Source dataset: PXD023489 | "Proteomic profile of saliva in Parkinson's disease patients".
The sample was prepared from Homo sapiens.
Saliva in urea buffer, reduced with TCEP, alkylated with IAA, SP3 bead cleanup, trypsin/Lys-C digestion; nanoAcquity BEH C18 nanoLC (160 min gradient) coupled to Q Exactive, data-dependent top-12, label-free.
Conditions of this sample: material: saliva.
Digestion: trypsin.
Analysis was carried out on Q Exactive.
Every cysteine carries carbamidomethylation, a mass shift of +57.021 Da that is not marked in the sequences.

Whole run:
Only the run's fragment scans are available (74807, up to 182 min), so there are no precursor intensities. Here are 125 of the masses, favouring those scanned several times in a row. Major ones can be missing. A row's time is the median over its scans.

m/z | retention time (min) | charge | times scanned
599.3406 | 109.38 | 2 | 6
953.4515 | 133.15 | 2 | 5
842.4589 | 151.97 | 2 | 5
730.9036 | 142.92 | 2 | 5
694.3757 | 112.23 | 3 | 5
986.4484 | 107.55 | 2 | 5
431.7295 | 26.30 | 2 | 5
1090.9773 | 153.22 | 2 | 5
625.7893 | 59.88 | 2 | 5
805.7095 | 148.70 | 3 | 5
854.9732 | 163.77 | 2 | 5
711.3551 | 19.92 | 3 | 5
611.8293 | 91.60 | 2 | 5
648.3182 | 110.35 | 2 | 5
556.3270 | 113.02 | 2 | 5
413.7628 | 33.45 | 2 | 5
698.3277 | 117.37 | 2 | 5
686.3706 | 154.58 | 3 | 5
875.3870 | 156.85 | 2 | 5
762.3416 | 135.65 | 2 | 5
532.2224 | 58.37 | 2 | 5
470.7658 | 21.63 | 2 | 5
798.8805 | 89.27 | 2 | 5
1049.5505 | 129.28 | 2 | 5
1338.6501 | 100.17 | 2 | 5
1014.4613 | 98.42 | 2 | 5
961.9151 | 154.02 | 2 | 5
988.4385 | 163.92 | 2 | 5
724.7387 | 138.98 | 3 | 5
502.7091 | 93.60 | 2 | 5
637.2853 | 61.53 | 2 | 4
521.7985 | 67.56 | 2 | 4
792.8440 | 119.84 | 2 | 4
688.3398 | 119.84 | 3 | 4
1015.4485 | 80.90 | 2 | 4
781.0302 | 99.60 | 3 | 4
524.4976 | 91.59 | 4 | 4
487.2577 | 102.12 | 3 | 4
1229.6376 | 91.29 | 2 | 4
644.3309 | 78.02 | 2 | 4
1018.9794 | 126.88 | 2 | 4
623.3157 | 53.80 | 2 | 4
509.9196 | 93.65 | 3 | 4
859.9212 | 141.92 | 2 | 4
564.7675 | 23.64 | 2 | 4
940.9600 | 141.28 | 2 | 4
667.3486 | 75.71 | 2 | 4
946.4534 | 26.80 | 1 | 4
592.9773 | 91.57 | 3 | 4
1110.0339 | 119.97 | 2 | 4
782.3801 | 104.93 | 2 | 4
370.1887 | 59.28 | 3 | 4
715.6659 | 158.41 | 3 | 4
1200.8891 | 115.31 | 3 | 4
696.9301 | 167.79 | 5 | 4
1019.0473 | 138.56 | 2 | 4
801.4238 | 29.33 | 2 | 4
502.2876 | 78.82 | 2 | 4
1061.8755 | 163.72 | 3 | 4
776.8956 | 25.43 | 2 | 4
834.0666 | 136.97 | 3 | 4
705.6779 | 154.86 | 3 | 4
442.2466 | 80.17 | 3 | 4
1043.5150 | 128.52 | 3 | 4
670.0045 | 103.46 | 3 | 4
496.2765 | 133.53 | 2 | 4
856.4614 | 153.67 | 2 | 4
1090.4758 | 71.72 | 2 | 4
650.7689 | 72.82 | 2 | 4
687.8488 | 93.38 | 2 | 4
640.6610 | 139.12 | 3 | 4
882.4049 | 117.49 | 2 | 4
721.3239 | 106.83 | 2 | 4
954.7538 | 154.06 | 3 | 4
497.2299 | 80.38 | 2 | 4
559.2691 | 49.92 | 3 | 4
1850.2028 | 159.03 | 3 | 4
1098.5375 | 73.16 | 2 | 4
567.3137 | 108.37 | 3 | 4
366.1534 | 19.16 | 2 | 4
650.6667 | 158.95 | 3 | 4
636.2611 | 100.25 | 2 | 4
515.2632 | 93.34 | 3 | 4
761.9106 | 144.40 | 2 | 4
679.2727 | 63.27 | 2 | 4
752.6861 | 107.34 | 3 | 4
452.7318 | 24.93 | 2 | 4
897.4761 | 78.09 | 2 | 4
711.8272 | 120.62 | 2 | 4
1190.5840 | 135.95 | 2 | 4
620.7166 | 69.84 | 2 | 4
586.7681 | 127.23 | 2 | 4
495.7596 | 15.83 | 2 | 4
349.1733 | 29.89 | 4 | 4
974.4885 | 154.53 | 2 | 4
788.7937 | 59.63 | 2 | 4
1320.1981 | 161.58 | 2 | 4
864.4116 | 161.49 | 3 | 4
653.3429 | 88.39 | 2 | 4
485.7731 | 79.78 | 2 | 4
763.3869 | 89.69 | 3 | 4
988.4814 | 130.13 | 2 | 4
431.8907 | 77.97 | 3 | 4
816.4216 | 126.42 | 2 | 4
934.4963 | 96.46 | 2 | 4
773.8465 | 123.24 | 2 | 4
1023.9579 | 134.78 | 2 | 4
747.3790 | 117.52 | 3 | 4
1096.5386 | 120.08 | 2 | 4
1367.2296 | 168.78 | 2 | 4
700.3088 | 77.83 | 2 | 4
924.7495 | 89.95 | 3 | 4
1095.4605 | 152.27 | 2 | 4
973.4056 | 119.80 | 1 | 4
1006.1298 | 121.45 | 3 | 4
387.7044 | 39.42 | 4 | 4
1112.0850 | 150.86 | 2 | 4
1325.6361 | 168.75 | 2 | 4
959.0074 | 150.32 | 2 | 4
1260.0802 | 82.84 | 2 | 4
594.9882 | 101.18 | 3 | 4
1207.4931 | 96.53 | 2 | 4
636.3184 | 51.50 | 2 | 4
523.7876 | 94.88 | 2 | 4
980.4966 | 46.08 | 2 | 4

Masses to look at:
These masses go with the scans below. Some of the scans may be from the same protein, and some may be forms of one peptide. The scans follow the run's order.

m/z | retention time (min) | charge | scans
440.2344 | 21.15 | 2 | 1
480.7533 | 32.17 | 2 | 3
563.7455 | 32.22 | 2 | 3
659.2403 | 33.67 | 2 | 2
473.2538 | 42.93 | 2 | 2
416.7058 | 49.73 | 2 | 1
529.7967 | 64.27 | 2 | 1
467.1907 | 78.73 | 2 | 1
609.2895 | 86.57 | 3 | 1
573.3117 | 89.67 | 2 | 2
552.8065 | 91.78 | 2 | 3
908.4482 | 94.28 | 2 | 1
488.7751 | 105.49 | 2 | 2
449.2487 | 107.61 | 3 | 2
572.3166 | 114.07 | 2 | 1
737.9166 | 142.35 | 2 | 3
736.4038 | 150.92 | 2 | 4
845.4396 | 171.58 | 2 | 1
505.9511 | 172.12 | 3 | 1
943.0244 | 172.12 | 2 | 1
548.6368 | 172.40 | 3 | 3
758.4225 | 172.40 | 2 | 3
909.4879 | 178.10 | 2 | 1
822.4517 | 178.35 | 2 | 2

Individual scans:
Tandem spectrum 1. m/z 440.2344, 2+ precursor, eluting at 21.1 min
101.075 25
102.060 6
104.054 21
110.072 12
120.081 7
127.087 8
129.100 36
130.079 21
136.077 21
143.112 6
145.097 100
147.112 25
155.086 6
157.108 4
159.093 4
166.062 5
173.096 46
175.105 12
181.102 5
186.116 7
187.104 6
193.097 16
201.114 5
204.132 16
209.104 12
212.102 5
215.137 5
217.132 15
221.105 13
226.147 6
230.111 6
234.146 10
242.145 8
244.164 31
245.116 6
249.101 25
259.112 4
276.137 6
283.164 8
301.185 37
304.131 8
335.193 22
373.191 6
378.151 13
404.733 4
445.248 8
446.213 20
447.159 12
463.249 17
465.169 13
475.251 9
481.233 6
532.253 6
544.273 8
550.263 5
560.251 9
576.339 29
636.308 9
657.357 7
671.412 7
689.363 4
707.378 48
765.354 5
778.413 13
Ions assigned:
| m/z | ion |
|---|---|
| 145.097 | a2 |
| 707.378 | y6 |
| 576.339 | y5 |
| 147.112 | y1 |
| 335.193 | y3 |
| 104.054 | immonium M |
| 463.249 | y4 |
| 778.413 | y7 |
| 234.146 | y2 |
| 445.248 | y4-18 |
| 304.131 | b3 |
| 373.191 | MIQ internal |
| 276.137 | a3 |
| 689.363 | y6-18 |
Sequence: TAMIQTSK
Est. probability: 99%
Source protein: Keratin, type I cytoskeletal 13 (KRT13, P13646) (or a close relative)

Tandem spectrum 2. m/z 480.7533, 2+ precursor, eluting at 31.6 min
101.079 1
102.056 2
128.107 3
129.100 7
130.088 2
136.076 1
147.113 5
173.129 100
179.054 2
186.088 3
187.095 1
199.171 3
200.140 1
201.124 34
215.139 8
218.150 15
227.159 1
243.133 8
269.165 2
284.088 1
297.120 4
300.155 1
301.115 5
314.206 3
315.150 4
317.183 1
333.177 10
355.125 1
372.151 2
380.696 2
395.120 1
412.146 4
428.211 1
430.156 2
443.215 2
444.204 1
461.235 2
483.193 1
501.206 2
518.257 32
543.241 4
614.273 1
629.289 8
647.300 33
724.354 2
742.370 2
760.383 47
Ions assigned:
| m/z | ion |
|---|---|
| 173.129 | a2 |
| 760.383 | y7 |
| 201.124 | b2 |
| 647.300 | y6 |
| 518.257 | y5 |
| 218.150 | y2 |
| 333.177 | y3 |
| 629.289 | y6-18 |
| 215.139 | LE-28 internal |
| 243.133 | LE internal |
| 301.115 | GQD internal |
| 147.113 | y1 |
| 315.150 | y6-18^2+ |
| 186.088 | GQ internal |
| 314.206 | b3 |
| 130.088 | y1-17 |
| 430.156 | EGQD internal |
| 461.235 | y4 |
| 372.151 | GQDA internal |
| 742.370 | y7-18 |
| 380.696 | y7^2+ |
| 102.056 | immonium E |
| 428.211 | LEGQ internal |
| 200.140 | y2-18 |
| 300.155 | LEG internal |
| 444.204 | y4-17 |
Sequence: SLLEGQDAK
Est. probability: 99%
Source protein: Keratin, type I cytoskeletal 13 (KRT13, P13646) (or a close relative)

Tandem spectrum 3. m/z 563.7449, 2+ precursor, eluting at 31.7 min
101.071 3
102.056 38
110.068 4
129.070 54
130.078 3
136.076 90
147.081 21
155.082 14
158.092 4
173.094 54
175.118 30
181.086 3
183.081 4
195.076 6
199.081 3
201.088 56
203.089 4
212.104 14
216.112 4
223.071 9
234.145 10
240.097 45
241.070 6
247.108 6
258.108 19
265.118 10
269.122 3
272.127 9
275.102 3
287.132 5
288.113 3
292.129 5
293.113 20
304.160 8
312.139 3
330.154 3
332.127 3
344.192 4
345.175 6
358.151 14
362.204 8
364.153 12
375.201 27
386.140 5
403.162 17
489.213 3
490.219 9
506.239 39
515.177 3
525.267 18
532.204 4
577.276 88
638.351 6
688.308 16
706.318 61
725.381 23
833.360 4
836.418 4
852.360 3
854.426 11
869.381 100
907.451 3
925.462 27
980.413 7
Ions assigned:
| m/z | ion |
|---|---|
| 869.381 | y7 |
| 136.076 | immonium Y |
| 577.276 | y5 |
| 706.318 | y6 |
| 240.097 | b2-18 |
| 506.239 | y4 |
| 102.056 | a1 |
| 175.118 | y1 |
| 375.201 | y3 |
| 293.113 | YE internal |
| 258.108 | b2 |
| 403.162 | b3-18 |
| 688.308 | y6-18 |
| 364.153 | YEA internal |
| 265.118 | YE-28 internal |
| 490.219 | y8-18^2+ |
| 304.160 | y2 |
| 980.413 | y8-17 |
| 292.129 | QY internal |
| 287.132 | y2-17 |
| 158.092 | y1-17 |
| 532.204 | b4-18 |
| 489.213 | y4-17 |
| 332.127 | EAM internal |
| 852.360 | y7-17 |
| 101.071 | immonium Q |
| 275.102 | YE-18 internal |
Sequence: EQYEAMAER
Est. probability: 99%
Source protein: Keratin, type I cytoskeletal 13 (KRT13, P13646) (or a close relative)
Looks chimeric with: AEAESLYQSK, 2+, precursor 563.27. Ions: b2 201.088, y2 234.145, y3 362.204, y4 525.267, y5 638.351, y6 725.381, y7 854.426, y8 925.462

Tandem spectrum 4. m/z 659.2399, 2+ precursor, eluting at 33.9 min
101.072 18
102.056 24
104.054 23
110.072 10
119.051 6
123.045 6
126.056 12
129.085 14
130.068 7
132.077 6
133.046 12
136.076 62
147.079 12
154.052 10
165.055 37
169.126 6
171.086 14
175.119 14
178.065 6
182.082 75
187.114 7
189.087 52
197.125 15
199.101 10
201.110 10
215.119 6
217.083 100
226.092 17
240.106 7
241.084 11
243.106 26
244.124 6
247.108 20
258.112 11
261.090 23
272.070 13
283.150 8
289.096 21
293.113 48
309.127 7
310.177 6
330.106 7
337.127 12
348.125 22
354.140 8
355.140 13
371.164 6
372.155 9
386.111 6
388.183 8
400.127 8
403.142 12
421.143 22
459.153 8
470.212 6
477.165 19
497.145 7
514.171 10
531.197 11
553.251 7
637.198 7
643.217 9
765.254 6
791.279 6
Ions assigned:
| m/z | ion |
|---|---|
| 217.083 | b2 |
| 182.082 | y1 |
| 136.076 | immonium Y |
| 189.087 | a2 |
| 293.113 | y2-18 |
| 102.056 | immonium E |
| 261.090 | EM internal |
| 104.054 | immonium M |
| 348.125 | b3 |
| 289.096 | CQ internal |
| 477.165 | b4 |
| 101.072 | immonium Q |
| 403.142 | CQN internal |
| 531.197 | CQNQ internal |
| 372.155 | NQE internal |
| 354.140 | NQE-18 internal |
| 459.153 | b4-18 |
| 637.198 | b5 |
| 765.254 | b6 |
Sequence: SEMECQNQEY
Est. probability: 99%
Source protein: Keratin, type I cytoskeletal 13 (KRT13, P13646) (or a close relative)

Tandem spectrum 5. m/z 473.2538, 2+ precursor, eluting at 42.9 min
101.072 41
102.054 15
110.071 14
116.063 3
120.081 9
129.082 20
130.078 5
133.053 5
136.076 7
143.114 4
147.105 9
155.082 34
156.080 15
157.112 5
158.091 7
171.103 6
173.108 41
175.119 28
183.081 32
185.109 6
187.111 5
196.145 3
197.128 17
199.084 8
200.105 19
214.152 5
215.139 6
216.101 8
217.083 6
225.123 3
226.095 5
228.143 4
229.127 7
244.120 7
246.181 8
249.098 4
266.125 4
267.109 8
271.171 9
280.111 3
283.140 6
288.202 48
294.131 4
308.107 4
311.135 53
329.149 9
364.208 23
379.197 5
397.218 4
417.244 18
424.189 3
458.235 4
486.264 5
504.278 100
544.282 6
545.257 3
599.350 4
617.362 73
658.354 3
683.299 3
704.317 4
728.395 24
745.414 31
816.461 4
Ions assigned:
| m/z | ion |
|---|---|
| 504.278 | y4 |
| 617.362 | y5 |
| 311.135 | b3-18 |
| 288.202 | y2 |
| 101.072 | immonium Q |
| 745.414 | y6 |
| 175.119 | y1 |
| 728.395 | y6-17 |
| 364.208 | y6-18^2+ |
| 417.244 | y3 |
| 102.054 | a1 |
| 271.171 | y2-17 |
| 329.149 | b3 |
| 158.091 | y1-17 |
| 217.083 | SE internal |
| 486.264 | y4-18 |
| 599.350 | y5-18 |
| 816.461 | y7 |
Sequence: EAQLSELR
Est. probability: 95%
Close rivals: EAQLSEIR (5%)
Mass alone cannot separate the I and L versions.
Source protein: Keratin, type I cytoskeletal 13 (KRT13, P13646) (or a close relative)

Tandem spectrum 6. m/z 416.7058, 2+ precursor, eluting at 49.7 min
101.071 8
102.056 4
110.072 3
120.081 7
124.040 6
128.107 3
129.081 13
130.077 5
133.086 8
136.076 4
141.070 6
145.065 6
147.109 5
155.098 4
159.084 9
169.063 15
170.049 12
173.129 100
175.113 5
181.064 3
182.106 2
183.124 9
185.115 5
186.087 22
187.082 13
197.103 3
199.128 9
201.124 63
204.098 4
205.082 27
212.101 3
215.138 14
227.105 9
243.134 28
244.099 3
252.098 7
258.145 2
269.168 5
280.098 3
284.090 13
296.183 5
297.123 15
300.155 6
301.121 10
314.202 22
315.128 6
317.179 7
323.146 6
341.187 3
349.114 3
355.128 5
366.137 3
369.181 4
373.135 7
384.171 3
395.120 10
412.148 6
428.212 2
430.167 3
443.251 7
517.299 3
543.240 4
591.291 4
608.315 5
Compared with scan 2, the neutral mass is about 128.10 Da lighter. Shared peaks include scan 2's b2 and b3. Moved by the same mass: that scan's y3 to 205.082 (y2 here).
Ions assigned:
| m/z | ion |
|---|---|
| 173.129 | a2 |
| 201.124 | b2 |
| 205.082 | y2 |
| 314.202 | b3 |
| 101.071 | immonium Q |
| 373.135 | y4-17 |
| 443.251 | b4 |
| 300.155 | LEG internal |
| 315.128 | y3-18 |
| 102.056 | immonium E |
| 428.212 | LEGQ internal |
Sequence: SLLEGQDA
Est. probability: 90%
Source protein: Keratin, type I cytoskeletal 13 (KRT13, P13646) (or a close relative)

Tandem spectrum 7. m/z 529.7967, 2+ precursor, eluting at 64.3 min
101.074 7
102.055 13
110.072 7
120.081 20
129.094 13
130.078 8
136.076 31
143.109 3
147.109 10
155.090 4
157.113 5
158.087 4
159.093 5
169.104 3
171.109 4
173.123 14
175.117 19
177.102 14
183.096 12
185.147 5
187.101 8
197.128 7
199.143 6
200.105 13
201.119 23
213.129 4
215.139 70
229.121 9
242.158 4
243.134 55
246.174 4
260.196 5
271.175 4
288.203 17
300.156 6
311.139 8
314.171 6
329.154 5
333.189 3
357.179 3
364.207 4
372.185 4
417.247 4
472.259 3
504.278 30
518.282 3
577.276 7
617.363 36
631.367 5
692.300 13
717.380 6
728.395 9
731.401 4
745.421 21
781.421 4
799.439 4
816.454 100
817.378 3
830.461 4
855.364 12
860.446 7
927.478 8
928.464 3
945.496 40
Ions assigned:
| m/z | ion |
|---|---|
| 816.454 | y7 |
| 215.139 | a2 |
| 243.134 | b2 |
| 945.496 | y8 |
| 617.363 | y5 |
| 504.278 | y4 |
| 745.421 | y6 |
| 175.117 | y1 |
| 288.203 | y2 |
| 200.105 | AQ internal |
| 102.055 | immonium E |
| 728.395 | y6-17 |
| 314.171 | b3 |
| 799.439 | y7-17 |
| 417.247 | y3 |
| 364.207 | y6-18^2+ |
| 271.175 | y2-17 |
| 928.464 | y8-17 |
Sequence: LEAQLSELR
Est. probability: 50%
Close rivals: IEAQLSELR (50%)
Mass alone cannot separate the I and L versions.
Source protein: Keratin, type I cytoskeletal 13 (KRT13, P13646) (or a close relative)

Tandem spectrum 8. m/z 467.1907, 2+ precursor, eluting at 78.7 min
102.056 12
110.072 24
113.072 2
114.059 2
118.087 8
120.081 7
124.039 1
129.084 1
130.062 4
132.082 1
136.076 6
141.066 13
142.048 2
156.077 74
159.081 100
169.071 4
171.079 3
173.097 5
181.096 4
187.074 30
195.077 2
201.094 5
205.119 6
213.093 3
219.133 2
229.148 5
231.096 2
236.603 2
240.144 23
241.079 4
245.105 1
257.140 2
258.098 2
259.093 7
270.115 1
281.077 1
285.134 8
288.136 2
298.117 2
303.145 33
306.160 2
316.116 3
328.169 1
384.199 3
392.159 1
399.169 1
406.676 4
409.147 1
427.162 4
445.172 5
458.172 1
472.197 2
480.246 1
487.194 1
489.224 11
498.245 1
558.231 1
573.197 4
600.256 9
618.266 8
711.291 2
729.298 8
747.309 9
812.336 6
Ions assigned:
| m/z | ion |
|---|---|
| 156.077 | y1 |
| 303.145 | y2 |
| 187.074 | b2 |
| 110.072 | immonium H |
| 102.056 | immonium E |
| 489.224 | y3 |
| 600.256 | y4-18 |
| 747.309 | y5 |
| 618.266 | y4 |
| 729.298 | y5-18 |
| 285.134 | y2-18 |
| 120.081 | immonium F |
| 259.093 | EE internal |
| 445.172 | EEW internal |
| 427.162 | EEW-18 internal |
| 316.116 | b3 |
| 231.096 | EE-28 internal |
Sequence: DAEEWFH
Est. probability: 98%
Source protein: Keratin, type I cytoskeletal 13 (KRT13, P13646) (or a close relative)

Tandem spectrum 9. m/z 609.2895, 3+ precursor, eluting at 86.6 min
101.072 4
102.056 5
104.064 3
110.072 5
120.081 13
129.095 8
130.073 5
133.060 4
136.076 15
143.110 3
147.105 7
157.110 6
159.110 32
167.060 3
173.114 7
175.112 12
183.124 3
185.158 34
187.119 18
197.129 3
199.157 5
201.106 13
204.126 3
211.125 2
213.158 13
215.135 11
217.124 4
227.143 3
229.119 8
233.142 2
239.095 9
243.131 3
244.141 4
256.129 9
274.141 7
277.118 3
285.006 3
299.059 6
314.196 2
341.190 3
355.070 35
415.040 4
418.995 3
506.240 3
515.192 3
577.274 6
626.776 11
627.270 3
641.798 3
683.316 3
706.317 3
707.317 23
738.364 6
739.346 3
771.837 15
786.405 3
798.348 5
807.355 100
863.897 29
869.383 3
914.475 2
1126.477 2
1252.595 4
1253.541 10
Compared with scan 3, the neutral mass is about 699.37 Da heavier. Shared peaks include that scan's y4, y5, y6 and y7.
Ions assigned:
| m/z | ion |
|---|---|
| 807.355 | y13^2+ |
| 863.897 | y14^2+ |
| 707.317 | y11^2+ |
| 136.076 | immonium Y |
| 771.837 | y12^2+ |
| 213.158 | b2 |
| 577.274 | y5 |
| 157.110 | y1-18 |
| 798.348 | y13-18^2+ |
| 102.056 | immonium E |
| 101.072 | immonium Q |
| 869.383 | y7 |
| 641.798 | y10^2+ |
| 506.240 | y4 |
| 706.317 | y6 |
| 1126.477 | y9 |
Sequence: VLAEMREQYEAMAER
Est. probability: 99%
Source protein: Keratin, type I cytoskeletal 13 (KRT13, P13646) (or a close relative)

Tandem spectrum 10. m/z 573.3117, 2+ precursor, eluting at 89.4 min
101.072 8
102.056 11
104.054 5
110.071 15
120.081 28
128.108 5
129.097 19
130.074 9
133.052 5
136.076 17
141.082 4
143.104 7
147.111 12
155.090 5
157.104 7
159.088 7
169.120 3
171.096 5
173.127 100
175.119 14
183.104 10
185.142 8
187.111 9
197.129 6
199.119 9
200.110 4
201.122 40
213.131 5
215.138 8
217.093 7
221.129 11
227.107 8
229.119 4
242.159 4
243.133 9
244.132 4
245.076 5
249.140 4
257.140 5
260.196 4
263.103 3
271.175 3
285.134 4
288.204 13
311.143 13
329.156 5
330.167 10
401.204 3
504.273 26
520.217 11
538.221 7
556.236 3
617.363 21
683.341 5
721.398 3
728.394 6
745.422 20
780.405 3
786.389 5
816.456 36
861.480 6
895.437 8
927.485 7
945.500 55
Against scan 5, this peptide measures about 200.12 Da heavier. The peaks in common include scan 5's y1, y2, y4, y5, y6 and y7.
Ions assigned:
| m/z | ion |
|---|---|
| 173.127 | a2 |
| 945.500 | y8 |
| 201.122 | b2 |
| 816.456 | y7 |
| 504.273 | y4 |
| 617.363 | y5 |
| 745.422 | y6 |
| 175.119 | y1 |
| 288.204 | y2 |
| 102.056 | immonium E |
| 330.167 | b3 |
| 243.133 | IE internal |
| 101.072 | immonium Q |
| 215.138 | IE-28 internal |
| 927.485 | y8-18 |
| 728.394 | y6-17 |
| 401.204 | b4 |
| 271.175 | y2-17 |
Sequence: SIEAQLSELR
Est. probability: 99%
Source protein: Keratin, type I cytoskeletal 13 (KRT13, P13646) (or a close relative)

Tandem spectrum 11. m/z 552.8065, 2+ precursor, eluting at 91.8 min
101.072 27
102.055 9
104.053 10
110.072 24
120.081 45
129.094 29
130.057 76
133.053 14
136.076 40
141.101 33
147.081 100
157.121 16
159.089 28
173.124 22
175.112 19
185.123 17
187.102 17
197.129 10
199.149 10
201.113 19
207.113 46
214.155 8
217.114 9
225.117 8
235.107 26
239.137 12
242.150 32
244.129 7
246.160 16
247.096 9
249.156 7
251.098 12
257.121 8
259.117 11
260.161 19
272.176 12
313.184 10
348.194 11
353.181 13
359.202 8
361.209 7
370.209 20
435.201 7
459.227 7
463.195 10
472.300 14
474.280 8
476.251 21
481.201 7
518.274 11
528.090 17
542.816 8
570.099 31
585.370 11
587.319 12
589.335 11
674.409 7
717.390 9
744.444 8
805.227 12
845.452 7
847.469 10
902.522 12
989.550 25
Ions assigned:
| m/z | ion |
|---|---|
| 207.113 | a2 |
| 136.076 | immonium Y |
| 242.150 | y2-18 |
| 101.072 | immonium Q |
| 235.107 | b2 |
| 476.251 | b4 |
| 370.209 | y3-18 |
| 260.161 | y2 |
| 348.194 | b3 |
| 589.335 | b5 |
| 717.390 | b6 |
| 459.227 | b4-17 |
| 845.452 | b7 |
Sequence: YALQLQQIQ
Est. probability: 85%
Close rivals: none of these (15%)
Source protein: Keratin, type I cytoskeletal 13 (KRT13, P13646) (or a close relative)

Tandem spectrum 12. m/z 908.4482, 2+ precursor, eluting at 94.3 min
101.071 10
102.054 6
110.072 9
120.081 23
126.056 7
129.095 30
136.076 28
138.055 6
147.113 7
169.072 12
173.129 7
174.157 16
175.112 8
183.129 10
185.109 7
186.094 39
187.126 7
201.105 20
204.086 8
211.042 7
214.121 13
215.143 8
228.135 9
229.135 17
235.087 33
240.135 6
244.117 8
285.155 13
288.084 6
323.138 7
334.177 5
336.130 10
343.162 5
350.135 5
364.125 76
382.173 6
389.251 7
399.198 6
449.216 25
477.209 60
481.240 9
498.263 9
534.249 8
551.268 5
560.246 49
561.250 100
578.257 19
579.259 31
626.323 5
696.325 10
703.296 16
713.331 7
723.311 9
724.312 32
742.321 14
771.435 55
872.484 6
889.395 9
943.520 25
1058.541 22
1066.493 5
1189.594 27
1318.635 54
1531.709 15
Ions assigned:
| m/z | ion |
|---|---|
| 771.435 | y7 |
| 1318.635 | y12 |
| 1189.594 | y11 |
| 943.520 | y9 |
| 1058.541 | y10 |
| 285.155 | b3 |
| 101.071 | immonium Q |
| 481.240 | b5-17 |
| 498.263 | b5 |
| 389.251 | y3 |
| 872.484 | y8 |
| 382.173 | b4-17 |
| 399.198 | b4 |
| 102.054 | immonium E |
| 343.162 | NVE internal |
Sequence: GQVNVEMDATPGIDLTR
Est. probability: 99%
Source protein: Keratin, type I cytoskeletal 13 (KRT13, P13646) (or a close relative)

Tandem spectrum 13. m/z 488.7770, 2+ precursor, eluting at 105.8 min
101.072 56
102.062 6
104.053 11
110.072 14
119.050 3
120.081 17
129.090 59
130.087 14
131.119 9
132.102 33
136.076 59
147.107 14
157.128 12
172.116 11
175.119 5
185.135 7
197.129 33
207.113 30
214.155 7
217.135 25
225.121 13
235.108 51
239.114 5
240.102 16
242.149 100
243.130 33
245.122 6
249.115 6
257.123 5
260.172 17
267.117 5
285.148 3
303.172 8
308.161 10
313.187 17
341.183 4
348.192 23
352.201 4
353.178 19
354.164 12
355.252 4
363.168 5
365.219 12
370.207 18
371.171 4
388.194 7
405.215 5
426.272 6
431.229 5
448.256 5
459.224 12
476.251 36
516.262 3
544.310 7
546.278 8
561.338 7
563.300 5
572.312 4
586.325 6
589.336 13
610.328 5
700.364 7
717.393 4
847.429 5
Compared with scan 11, the neutral mass is about 128.06 Da lighter. Recurring here: scan 11's b2, b3, b4, b5 and b6. Moved by the same mass: that scan's y2 to 132.102 (y1 here).
Ions assigned:
| m/z | ion |
|---|---|
| 242.149 | y2-18 |
| 136.076 | immonium Y |
| 101.072 | immonium Q |
| 235.108 | b2 |
| 476.251 | b4 |
| 132.102 | y1 |
| 207.113 | a2 |
| 348.192 | b3 |
| 370.207 | y3-18 |
| 313.187 | ALQ internal |
| 589.336 | b5 |
| 459.224 | b4-17 |
| 700.364 | b6-17 |
| 561.338 | a5 |
| 426.272 | ALQL internal |
| 448.256 | a4 |
| 717.393 | b6 |
| 572.312 | b5-17 |
Sequence: YALQLQQI
Est. probability: 99%
Source protein: Keratin, type I cytoskeletal 13 (KRT13, P13646) (or a close relative)

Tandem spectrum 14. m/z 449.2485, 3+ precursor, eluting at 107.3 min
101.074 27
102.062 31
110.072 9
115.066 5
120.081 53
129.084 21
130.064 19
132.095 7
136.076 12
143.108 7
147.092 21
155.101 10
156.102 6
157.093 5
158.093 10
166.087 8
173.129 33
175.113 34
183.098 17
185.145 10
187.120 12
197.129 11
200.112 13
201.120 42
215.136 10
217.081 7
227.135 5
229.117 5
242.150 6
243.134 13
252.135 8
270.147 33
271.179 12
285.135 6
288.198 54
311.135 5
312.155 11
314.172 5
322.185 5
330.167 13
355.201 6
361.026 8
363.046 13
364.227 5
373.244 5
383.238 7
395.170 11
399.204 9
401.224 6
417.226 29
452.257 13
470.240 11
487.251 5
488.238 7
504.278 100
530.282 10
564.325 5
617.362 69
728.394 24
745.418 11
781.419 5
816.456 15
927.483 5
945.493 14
Relative to scan 10, this peptide measures about 200.11 Da heavier. The peaks in common include that scan's y2, y4, y5, y6, y7 and y8. Shifted by that mass: that scan's b3 to 530.282 (b5 here).
Ions assigned:
| m/z | ion |
|---|---|
| 504.278 | y4 |
| 617.362 | y5 |
| 288.198 | y2 |
| 201.120 | b2 |
| 270.147 | b3-18 |
| 173.129 | a2 |
| 728.394 | y6-17 |
| 816.456 | y7 |
| 945.493 | y8 |
| 243.134 | IE internal |
| 330.167 | SIE internal |
| 271.179 | y2-17 |
| 312.155 | SIE-18 internal |
| 745.418 | y6 |
| 158.093 | y1-17 |
| 530.282 | b5 |
| 215.136 | IE-28 internal |
| 217.081 | SE internal |
| 242.150 | QL internal |
| 927.483 | y8-18 |
| 487.251 | y4-17 |
| 314.172 | IEA internal |
Sequence: ISSIEAQLSELR
Est. probability: 99%
Source protein: Keratin, type I cytoskeletal 13 (KRT13, P13646) (or a close relative)

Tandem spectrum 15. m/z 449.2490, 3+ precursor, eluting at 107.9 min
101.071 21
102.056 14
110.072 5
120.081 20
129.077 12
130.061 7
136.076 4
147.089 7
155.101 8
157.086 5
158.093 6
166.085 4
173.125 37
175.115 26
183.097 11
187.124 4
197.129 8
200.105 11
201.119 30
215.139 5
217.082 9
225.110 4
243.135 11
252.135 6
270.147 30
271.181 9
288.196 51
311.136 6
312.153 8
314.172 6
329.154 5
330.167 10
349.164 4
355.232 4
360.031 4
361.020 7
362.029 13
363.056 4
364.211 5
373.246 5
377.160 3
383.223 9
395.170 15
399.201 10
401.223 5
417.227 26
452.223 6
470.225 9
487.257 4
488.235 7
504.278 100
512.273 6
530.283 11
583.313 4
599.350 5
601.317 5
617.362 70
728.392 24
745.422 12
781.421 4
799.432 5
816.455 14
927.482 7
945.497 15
The same precursor as scan 14. Shared peaks include scan 14's b5, y4, y5, y6, y7 and y8.
Ions assigned:
| m/z | ion |
|---|---|
| 504.278 | y4 |
| 617.362 | y5 |
| 270.147 | b3-18 |
| 728.392 | y6-17 |
| 101.071 | immonium Q |
| 945.497 | y8 |
| 102.056 | immonium E |
| 816.455 | y7 |
| 745.422 | y6 |
| 530.283 | b5 |
| 243.135 | IE internal |
| 200.105 | AQ internal |
| 330.167 | SIE internal |
| 217.082 | SE internal |
| 927.482 | y8-18 |
| 158.093 | y1-17 |
| 314.172 | IEA internal |
| 512.273 | b5-18 |
| 364.211 | y6-18^2+ |
| 215.139 | IE-28 internal |
| 799.432 | y7-17 |
| 599.350 | y5-18 |
| 601.317 | b6 |
| 487.257 | y4-17 |
| 583.313 | b6-18 |
Sequence: ISSIEAQLSELR
Est. probability: 90%
Source protein: Keratin, type I cytoskeletal 13 (KRT13, P13646) (or a close relative)

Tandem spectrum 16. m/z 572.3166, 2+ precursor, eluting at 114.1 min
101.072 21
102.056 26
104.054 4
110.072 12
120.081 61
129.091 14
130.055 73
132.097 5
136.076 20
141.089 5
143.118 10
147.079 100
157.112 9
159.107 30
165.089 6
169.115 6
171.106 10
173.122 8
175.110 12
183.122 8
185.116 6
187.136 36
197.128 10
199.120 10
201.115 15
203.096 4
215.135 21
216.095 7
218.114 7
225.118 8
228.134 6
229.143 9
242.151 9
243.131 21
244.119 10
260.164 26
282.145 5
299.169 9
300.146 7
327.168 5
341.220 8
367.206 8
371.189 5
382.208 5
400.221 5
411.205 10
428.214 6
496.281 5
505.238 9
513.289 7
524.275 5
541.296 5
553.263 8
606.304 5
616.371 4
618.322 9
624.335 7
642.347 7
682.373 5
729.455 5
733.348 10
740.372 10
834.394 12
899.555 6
Ions assigned:
| m/z | ion |
|---|---|
| 147.079 | y1 |
| 102.056 | immonium E |
| 260.164 | y2 |
| 243.131 | y2-17 |
| 215.135 | b2 |
| 101.072 | immonium Q |
| 197.128 | b2-18 |
| 242.151 | y2-18 |
| 642.347 | b6 |
| 624.335 | b6-18 |
| 428.214 | QGLE internal |
| 496.281 | b5-17 |
| 400.221 | b4 |
| 371.189 | y3-18 |
| 382.208 | b4-18 |
Sequence: TLQGLEIELQ
Est. probability: 50%
Close rivals: TIQGLEIELQ (50%)
Mass alone cannot separate the I and L versions.
Source protein: Keratin, type I cytoskeletal 13 (KRT13, P13646) (or a close relative)

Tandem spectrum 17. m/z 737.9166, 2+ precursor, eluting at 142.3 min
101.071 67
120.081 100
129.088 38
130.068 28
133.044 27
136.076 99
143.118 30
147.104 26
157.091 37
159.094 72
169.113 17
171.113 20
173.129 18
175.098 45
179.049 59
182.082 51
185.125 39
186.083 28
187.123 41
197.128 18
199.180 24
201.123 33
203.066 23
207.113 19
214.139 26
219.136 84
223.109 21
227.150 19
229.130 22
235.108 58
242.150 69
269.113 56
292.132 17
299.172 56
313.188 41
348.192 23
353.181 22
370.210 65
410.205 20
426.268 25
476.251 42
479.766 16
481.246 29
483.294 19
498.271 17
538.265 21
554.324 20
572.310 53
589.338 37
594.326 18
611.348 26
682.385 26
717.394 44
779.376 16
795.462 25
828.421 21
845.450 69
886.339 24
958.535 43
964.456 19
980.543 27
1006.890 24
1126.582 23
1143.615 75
Relative to scan 11, this peptide measures about 370.22 Da heavier. Shared peaks include that scan's b2, b3, b4, b5, b6 and b7.
Ions assigned:
| m/z | ion |
|---|---|
| 136.076 | immonium Y |
| 219.136 | y2 |
| 1143.615 | b10 |
| 845.450 | b7 |
| 101.071 | immonium Q |
| 370.210 | QLQ internal |
| 235.108 | b2 |
| 299.172 | IQG internal |
| 572.310 | b5-17 |
| 717.394 | b6 |
| 958.535 | b8 |
| 476.251 | b4 |
| 313.188 | ALQ internal |
| 589.338 | b5 |
| 201.123 | y2-18 |
| 426.268 | ALQL internal |
| 348.192 | b3 |
| 1126.582 | b10-17 |
| 828.421 | b7-17 |
| 207.113 | a2 |
| 483.294 | LQLQ internal |
| 498.271 | QLQQ internal |
Sequence: YALQLQQIQGLIS
Est. probability: 99%
Source protein: Keratin, type I cytoskeletal 13 (KRT13, P13646) (or a close relative)

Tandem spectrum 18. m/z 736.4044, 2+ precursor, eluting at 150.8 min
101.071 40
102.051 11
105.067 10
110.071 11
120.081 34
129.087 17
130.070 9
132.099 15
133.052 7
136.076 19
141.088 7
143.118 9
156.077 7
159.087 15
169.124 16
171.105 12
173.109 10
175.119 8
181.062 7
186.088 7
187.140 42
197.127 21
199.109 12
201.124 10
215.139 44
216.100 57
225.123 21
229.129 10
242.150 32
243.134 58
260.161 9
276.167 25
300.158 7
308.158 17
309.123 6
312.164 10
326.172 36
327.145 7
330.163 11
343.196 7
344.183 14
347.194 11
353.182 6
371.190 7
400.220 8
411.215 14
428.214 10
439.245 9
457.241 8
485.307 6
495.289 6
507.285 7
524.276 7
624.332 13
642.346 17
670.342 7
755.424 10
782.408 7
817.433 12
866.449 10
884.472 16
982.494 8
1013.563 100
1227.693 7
Ions assigned:
| m/z | ion |
|---|---|
| 243.134 | y2-17 |
| 215.139 | b2 |
| 101.071 | immonium Q |
| 326.172 | b3-17 |
| 242.150 | y2-18 |
| 197.127 | b2-18 |
| 642.346 | b6 |
| 884.472 | b8 |
| 624.332 | b6-18 |
| 330.163 | y3-17 |
| 347.194 | y3 |
| 428.214 | QGLE internal |
| 755.424 | b7 |
| 260.161 | y2 |
| 400.220 | b4 |
| 457.241 | y4-18 |
| 300.158 | GLE internal |
| 371.190 | ELQ internal |
| 343.196 | b3 |
| 495.289 | b5-18 |
| 353.182 | ELQ-18 internal |
Sequence: TLQGLEIELQSQL
Est. probability: 50%
Close rivals: TIQGLEIELQSQL (50%)
Mass alone cannot separate the I and L versions.
Source protein: Keratin, type I cytoskeletal 13 (KRT13, P13646) (or a close relative)

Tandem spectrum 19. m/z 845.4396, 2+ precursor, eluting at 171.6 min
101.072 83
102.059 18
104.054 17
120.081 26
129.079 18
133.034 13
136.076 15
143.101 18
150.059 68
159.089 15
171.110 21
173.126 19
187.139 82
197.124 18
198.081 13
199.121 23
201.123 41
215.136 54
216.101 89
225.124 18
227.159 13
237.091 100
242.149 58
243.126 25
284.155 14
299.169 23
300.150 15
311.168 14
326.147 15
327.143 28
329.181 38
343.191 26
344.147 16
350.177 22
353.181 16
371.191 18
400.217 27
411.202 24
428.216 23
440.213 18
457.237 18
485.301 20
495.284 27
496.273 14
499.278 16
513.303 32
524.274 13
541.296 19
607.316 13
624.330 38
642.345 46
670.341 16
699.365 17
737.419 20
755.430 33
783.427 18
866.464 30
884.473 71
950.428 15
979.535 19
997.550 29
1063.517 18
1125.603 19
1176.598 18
Ions assigned:
| m/z | ion |
|---|---|
| 237.091 | y2 |
| 101.072 | immonium Q |
| 884.473 | b8 |
| 150.059 | y1 |
| 215.136 | b2 |
| 642.345 | b6 |
| 624.330 | b6-18 |
| 329.181 | LQS internal |
| 755.430 | b7 |
| 513.303 | b5 |
| 866.464 | b8-18 |
| 997.550 | b9 |
| 400.217 | b4 |
| 495.284 | b5-18 |
| 343.191 | b3 |
| 428.216 | QGLE internal |
| 299.169 | LQG internal |
| 350.177 | y3 |
| 737.419 | b7-18 |
| 979.535 | b9-18 |
| 1125.603 | b10 |
| 457.237 | LQSQ internal |
| 371.191 | ELQ internal |
| 104.054 | immonium M |
| 353.181 | ELQ-18 internal |
| 496.273 | b5-17 |
Sequence: TLQGLEIELQSQLSM
Est. probability: 50%
Close rivals: TIQGLEIELQSQLSM (50%)
Mass alone cannot separate the I and L versions.
Source protein: Keratin, type I cytoskeletal 13 (KRT13, P13646) (or a close relative)

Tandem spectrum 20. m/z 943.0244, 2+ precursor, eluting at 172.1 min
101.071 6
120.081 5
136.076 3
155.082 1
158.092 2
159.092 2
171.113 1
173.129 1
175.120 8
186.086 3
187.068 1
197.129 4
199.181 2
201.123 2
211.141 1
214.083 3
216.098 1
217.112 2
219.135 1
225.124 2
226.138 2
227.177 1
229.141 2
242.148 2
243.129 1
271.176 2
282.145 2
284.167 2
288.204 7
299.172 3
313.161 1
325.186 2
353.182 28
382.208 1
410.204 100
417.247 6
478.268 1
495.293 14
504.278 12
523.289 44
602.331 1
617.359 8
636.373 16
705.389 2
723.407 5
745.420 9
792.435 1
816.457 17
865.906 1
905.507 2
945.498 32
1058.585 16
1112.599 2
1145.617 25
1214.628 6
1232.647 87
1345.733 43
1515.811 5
Against scan 15, this peptide measures about 539.31 Da heavier. The peaks in common include scan 15's y4, y5, y6, y7 and y8.
Ions assigned:
| m/z | ion |
|---|---|
| 410.204 | b4-17 |
| 1232.647 | y11 |
| 523.289 | b5-17 |
| 1345.733 | y12 |
| 945.498 | y8 |
| 353.182 | b3-17 |
| 1145.617 | y10 |
| 816.457 | y7 |
| 1058.585 | y9 |
| 636.373 | b6-17 |
| 504.278 | y4 |
| 745.420 | y6 |
| 617.359 | y5 |
| 175.120 | y1 |
| 288.204 | y2 |
| 417.247 | y3 |
| 1214.628 | y11-18 |
| 101.071 | a1 |
| 723.407 | b7-17 |
| 299.172 | IQG internal |
| 186.086 | QG internal |
| 201.123 | IS internal |
| 242.148 | b2 |
| 158.092 | y1-17 |
| 199.181 | LI-28 internal |
| 271.176 | y2-17 |
| 225.124 | b2-17 |
| 227.177 | LI internal |
| 171.113 | GL internal |
| 173.129 | IS-28 internal |
Sequence: QIQGLISSIEAQLSELR
Est. probability: 99%
Source protein: Keratin, type I cytoskeletal 13 (KRT13, P13646) (or a close relative)

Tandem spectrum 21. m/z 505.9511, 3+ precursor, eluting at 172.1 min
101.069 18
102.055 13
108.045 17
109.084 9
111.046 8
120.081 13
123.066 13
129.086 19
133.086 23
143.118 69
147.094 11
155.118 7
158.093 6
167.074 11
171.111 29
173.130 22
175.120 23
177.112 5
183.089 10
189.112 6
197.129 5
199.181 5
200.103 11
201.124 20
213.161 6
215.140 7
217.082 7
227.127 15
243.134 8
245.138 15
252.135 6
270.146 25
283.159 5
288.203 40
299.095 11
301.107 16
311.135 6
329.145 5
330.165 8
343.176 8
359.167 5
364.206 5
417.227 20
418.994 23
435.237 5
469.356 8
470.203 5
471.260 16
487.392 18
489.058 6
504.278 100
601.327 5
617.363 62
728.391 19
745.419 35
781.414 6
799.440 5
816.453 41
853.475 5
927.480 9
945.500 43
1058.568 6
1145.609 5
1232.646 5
Against scan 15, this peptide measures about 170.11 Da heavier. The peaks in common include scan 15's y4, y5, y6, y7 and y8.
Ions assigned:
| m/z | ion |
|---|---|
| 504.278 | y4 |
| 143.118 | a2 |
| 617.363 | y5 |
| 945.500 | y8 |
| 816.453 | y7 |
| 288.203 | y2 |
| 745.419 | y6 |
| 171.111 | b2 |
| 175.120 | y1 |
| 173.130 | IS-28 internal |
| 201.124 | IS internal |
| 728.391 | y6-17 |
| 102.055 | immonium E |
| 200.103 | AQ internal |
| 927.480 | y8-18 |
| 243.134 | IE internal |
| 330.165 | SIE internal |
| 217.082 | SE internal |
| 215.140 | IE-28 internal |
| 158.093 | y1-17 |
| 1058.568 | y9 |
| 311.135 | EAQ-18 internal |
| 1232.646 | y11 |
| 1145.609 | y10 |
| 329.145 | EAQ internal |
| 799.440 | y7-17 |
| 364.206 | y6-18^2+ |
Sequence: GLISSIEAQLSELR
Est. probability: 99%
Source protein: Keratin, type I cytoskeletal 13 (KRT13, P13646) (or a close relative)

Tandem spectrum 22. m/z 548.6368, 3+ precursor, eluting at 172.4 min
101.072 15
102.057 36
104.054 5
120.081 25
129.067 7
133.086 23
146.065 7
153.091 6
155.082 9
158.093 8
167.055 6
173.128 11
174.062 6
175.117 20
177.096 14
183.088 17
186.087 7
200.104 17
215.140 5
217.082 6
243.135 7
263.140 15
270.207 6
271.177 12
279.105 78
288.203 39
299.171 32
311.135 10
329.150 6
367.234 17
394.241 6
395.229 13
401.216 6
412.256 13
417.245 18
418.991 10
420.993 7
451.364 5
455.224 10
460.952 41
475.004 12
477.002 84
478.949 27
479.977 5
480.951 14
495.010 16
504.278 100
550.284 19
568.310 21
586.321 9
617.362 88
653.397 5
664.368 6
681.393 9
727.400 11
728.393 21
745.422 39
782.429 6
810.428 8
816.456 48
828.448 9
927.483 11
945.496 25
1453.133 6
Against scan 21, the neutral mass is about 128.06 Da heavier. The peaks in common include that scan's y1, y2, y4, y5, y6, y7 and y8. Shifted by that mass: that scan's b2 to 299.171 (b3 here).
Ions assigned:
| m/z | ion |
|---|---|
| 504.278 | y4 |
| 617.362 | y5 |
| 816.456 | y7 |
| 745.422 | y6 |
| 288.203 | y2 |
| 299.171 | b3 |
| 945.496 | y8 |
| 568.310 | b6-18 |
| 728.393 | y6-17 |
| 175.117 | y1 |
| 417.245 | y3 |
| 200.104 | AQ internal |
| 101.072 | a1 |
| 412.256 | b4 |
| 395.229 | b4-17 |
| 271.177 | a3 |
| 927.483 | y8-18 |
| 727.400 | y6-18 |
| 586.321 | b6 |
| 681.393 | b7-18 |
| 828.448 | b8 |
| 158.093 | a2 |
| 810.428 | b8-18 |
| 243.135 | IE internal |
| 186.087 | b2 |
| 394.241 | b4-18 |
| 217.082 | SE internal |
| 664.368 | y12-18^2+ |
| 215.140 | IE-28 internal |
Sequence: QGLISSIEAQLSELR
Est. probability: 99%
Source protein: Keratin, type I cytoskeletal 13 (KRT13, P13646) (or a close relative)

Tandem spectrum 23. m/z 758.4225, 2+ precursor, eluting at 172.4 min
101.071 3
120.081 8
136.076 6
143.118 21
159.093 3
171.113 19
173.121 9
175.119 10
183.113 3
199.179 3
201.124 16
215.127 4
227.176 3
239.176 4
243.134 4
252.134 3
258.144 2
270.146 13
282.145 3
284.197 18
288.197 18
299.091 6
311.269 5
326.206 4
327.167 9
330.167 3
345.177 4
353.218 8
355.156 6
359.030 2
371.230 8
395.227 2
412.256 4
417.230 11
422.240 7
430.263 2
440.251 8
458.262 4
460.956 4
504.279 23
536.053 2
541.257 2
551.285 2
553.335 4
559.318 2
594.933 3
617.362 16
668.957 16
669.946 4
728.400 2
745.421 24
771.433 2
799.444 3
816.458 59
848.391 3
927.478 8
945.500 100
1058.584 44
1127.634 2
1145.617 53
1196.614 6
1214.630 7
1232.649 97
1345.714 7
Same neutral mass as scan 21, in a different charge state and at about the same time. Recurring here: that scan's y4, y5, y6, y7, y8, y9, y10 and y11.
Ions assigned:
| m/z | ion |
|---|---|
| 945.500 | y8 |
| 1232.649 | y11 |
| 816.458 | y7 |
| 1145.617 | y10 |
| 1058.584 | y9 |
| 745.421 | y6 |
| 504.279 | y4 |
| 143.118 | a2 |
| 171.113 | b2 |
| 284.197 | b3 |
| 617.362 | y5 |
| 201.124 | IS internal |
| 175.119 | y1 |
| 440.251 | b5-18 |
| 353.218 | b4-18 |
| 371.230 | b4 |
| 1214.630 | y11-18 |
| 243.134 | IE internal |
| 458.262 | b5 |
| 553.335 | b6-18 |
| 183.113 | IS-18 internal |
| 227.176 | LI internal |
| 199.179 | LI-28 internal |
| 330.167 | SIE internal |
| 101.071 | immonium Q |
| 728.400 | y6-17 |
| 771.433 | b8 |
| 430.263 | a5 |
Sequence: GLISSIEAQLSELR
Est. probability: 99%
Source protein: Keratin, type I cytoskeletal 13 (KRT13, P13646) (or a close relative)

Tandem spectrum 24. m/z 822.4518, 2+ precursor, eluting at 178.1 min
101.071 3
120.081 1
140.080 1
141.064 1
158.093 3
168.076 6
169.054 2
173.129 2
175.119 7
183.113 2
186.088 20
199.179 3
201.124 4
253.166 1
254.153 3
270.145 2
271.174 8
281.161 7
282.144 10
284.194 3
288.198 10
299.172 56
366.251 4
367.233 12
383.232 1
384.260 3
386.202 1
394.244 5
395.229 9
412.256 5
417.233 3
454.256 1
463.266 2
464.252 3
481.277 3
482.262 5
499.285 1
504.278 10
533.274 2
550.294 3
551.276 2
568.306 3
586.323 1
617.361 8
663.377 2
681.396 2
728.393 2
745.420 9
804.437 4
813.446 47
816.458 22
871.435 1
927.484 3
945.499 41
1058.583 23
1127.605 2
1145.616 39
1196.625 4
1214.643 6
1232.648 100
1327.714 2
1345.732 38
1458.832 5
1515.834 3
The same neutral mass as scan 22, in a different charge state, but 6 min later. Recurring here: that scan's b4, b6, y1, y4, y5, y6, y7 and y8.
Ions assigned:
| m/z | ion |
|---|---|
| 1232.648 | y11 |
| 299.172 | b3 |
| 813.446 | p-18^2+ |
| 945.499 | y8 |
| 1145.616 | y10 |
| 1345.732 | y12 |
| 1058.583 | y9 |
| 816.458 | y7 |
| 186.088 | b2 |
| 282.144 | b3-17 |
| 504.278 | y4 |
| 745.420 | y6 |
| 395.229 | b4-17 |
| 617.361 | y5 |
| 271.174 | a3 |
| 281.161 | b3-18 |
| 175.119 | y1 |
| 1214.643 | y11-18 |
| 168.076 | b2-18 |
| 412.256 | b4 |
| 482.262 | b5-17 |
| 394.244 | b4-18 |
| 201.124 | IS internal |
| 384.260 | a4 |
| 1515.834 | y14 |
| 101.071 | a1 |
| 464.252 | y8-18^2+ |
| 481.277 | b5-18 |
| 927.484 | y8-18 |
| 158.093 | a2 |
| 568.306 | b6-18 |
| 1327.714 | y12-18 |
| 183.113 | IS-18 internal |
| 1127.605 | y10-18 |
| 681.396 | b7-18 |
| 173.129 | IS-28 internal |
| 728.393 | y6-17 |
| 499.285 | b5 |
| 586.323 | b6 |
Sequence: QGLISSIEAQLSELR
Est. probability: 99%
Source protein: Keratin, type I cytoskeletal 13 (KRT13, P13646) (or a close relative)

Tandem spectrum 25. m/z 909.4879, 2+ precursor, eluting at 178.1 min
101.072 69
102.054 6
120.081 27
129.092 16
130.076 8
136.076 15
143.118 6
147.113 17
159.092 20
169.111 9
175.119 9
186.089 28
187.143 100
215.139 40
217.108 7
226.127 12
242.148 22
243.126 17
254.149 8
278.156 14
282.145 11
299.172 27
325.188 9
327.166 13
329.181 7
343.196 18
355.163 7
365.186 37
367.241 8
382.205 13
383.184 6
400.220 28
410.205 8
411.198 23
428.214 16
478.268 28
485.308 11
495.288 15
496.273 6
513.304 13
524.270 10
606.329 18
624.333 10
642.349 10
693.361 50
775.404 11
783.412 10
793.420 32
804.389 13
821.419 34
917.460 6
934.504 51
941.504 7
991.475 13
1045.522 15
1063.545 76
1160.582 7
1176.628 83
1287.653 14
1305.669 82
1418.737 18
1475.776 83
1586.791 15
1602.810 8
Ions assigned:
| m/z | ion |
|---|---|
| 187.143 | a2 |
| 1176.628 | y10 |
| 1475.776 | y13 |
| 1305.669 | y11 |
| 1063.545 | y9 |
| 101.072 | immonium Q |
| 934.504 | y8 |
| 693.361 | y6 |
| 215.139 | b2 |
| 365.186 | y3 |
| 821.419 | y7 |
| 793.420 | y14-18^2+ |
| 400.220 | b4 |
| 478.268 | y4 |
| 186.089 | QG internal |
| 299.172 | LQG internal |
| 242.148 | LQ internal |
| 343.196 | b3 |
| 606.329 | y5 |
| 147.113 | y1 |
| 428.214 | QGLE internal |
| 495.288 | b5-18 |
| 1287.653 | y11-18 |
| 278.156 | y2 |
| 513.304 | b5 |
| 382.205 | b4-18 |
| 804.389 | y7-17 |
| 485.308 | a5 |
| 624.333 | b6-18 |
| 642.349 | b6 |
| 325.188 | b3-18 |
| 329.181 | LQS internal |
| 496.273 | b5-17 |
| 102.054 | immonium E |
Sequence: TLQGLEIELQSQLSMK
Est. probability: 50%
Close rivals: TIQGLEIELQSQLSMK (50%)
Mass alone cannot separate the I and L versions.
Source protein: Keratin, type I cytoskeletal 13 (KRT13, P13646) (or a close relative)

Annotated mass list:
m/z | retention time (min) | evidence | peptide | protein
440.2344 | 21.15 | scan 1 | TAMIQTSK | KRT13 (or a close relative)
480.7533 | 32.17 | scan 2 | SLLEGQDAK | KRT13 (or a close relative)
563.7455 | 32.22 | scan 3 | EQYEAMAER | KRT13 (or a close relative)
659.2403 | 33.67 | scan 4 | SEMECQNQEY | KRT13 (or a close relative)
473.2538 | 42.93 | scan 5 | EAQLSELR | KRT13 (or a close relative)
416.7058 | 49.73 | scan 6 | SLLEGQDA | KRT13 (or a close relative)
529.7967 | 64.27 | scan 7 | LEAQLSELR (I or L uncertain) | KRT13 (or a close relative)
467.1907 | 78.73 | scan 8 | DAEEWFH | KRT13 (or a close relative)
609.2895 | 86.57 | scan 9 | VLAEMREQYEAMAER | KRT13 (or a close relative)
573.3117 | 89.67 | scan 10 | SIEAQLSELR | KRT13 (or a close relative)
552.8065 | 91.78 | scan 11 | YALQLQQIQ | KRT13 (or a close relative)
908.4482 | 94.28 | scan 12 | GQVNVEMDATPGIDLTR | KRT13 (or a close relative)
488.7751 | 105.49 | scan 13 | YALQLQQI | KRT13 (or a close relative)
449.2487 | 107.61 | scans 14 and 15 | ISSIEAQLSELR | KRT13 (or a close relative)
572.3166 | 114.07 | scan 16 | TLQGLEIELQ (I or L uncertain) | KRT13 (or a close relative)
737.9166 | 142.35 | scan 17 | YALQLQQIQGLIS | KRT13 (or a close relative)
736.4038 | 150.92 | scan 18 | TLQGLEIELQSQL (I or L uncertain) | KRT13 (or a close relative)
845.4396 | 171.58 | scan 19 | TLQGLEIELQSQLSM (I or L uncertain) | KRT13 (or a close relative)
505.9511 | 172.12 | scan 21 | GLISSIEAQLSELR | KRT13 (or a close relative)
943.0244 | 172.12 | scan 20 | QIQGLISSIEAQLSELR | KRT13 (or a close relative)
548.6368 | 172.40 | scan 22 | QGLISSIEAQLSELR | KRT13 (or a close relative)
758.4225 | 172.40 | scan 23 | GLISSIEAQLSELR | KRT13 (or a close relative)
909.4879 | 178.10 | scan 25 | TLQGLEIELQSQLSMK (I or L uncertain) | KRT13 (or a close relative)
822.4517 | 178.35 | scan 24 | QGLISSIEAQLSELR | KRT13 (or a close relative)

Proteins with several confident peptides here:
- Scans 1, 2, 3, 4, 5, 6, 7, 8, 9, 10, 11, 12, 13, 14, 15, 16, 17, 18, 19, 20, 21, 22, 23, 24 and 25: 22 peptides of Keratin, type I cytoskeletal 13 (KRT13, P13646). These scans cover residues 256-287, 291-297, 311-318, 327-342, 356-388 and 407-415 of its 458 residues. 8 of the peptides could also come from a close relative.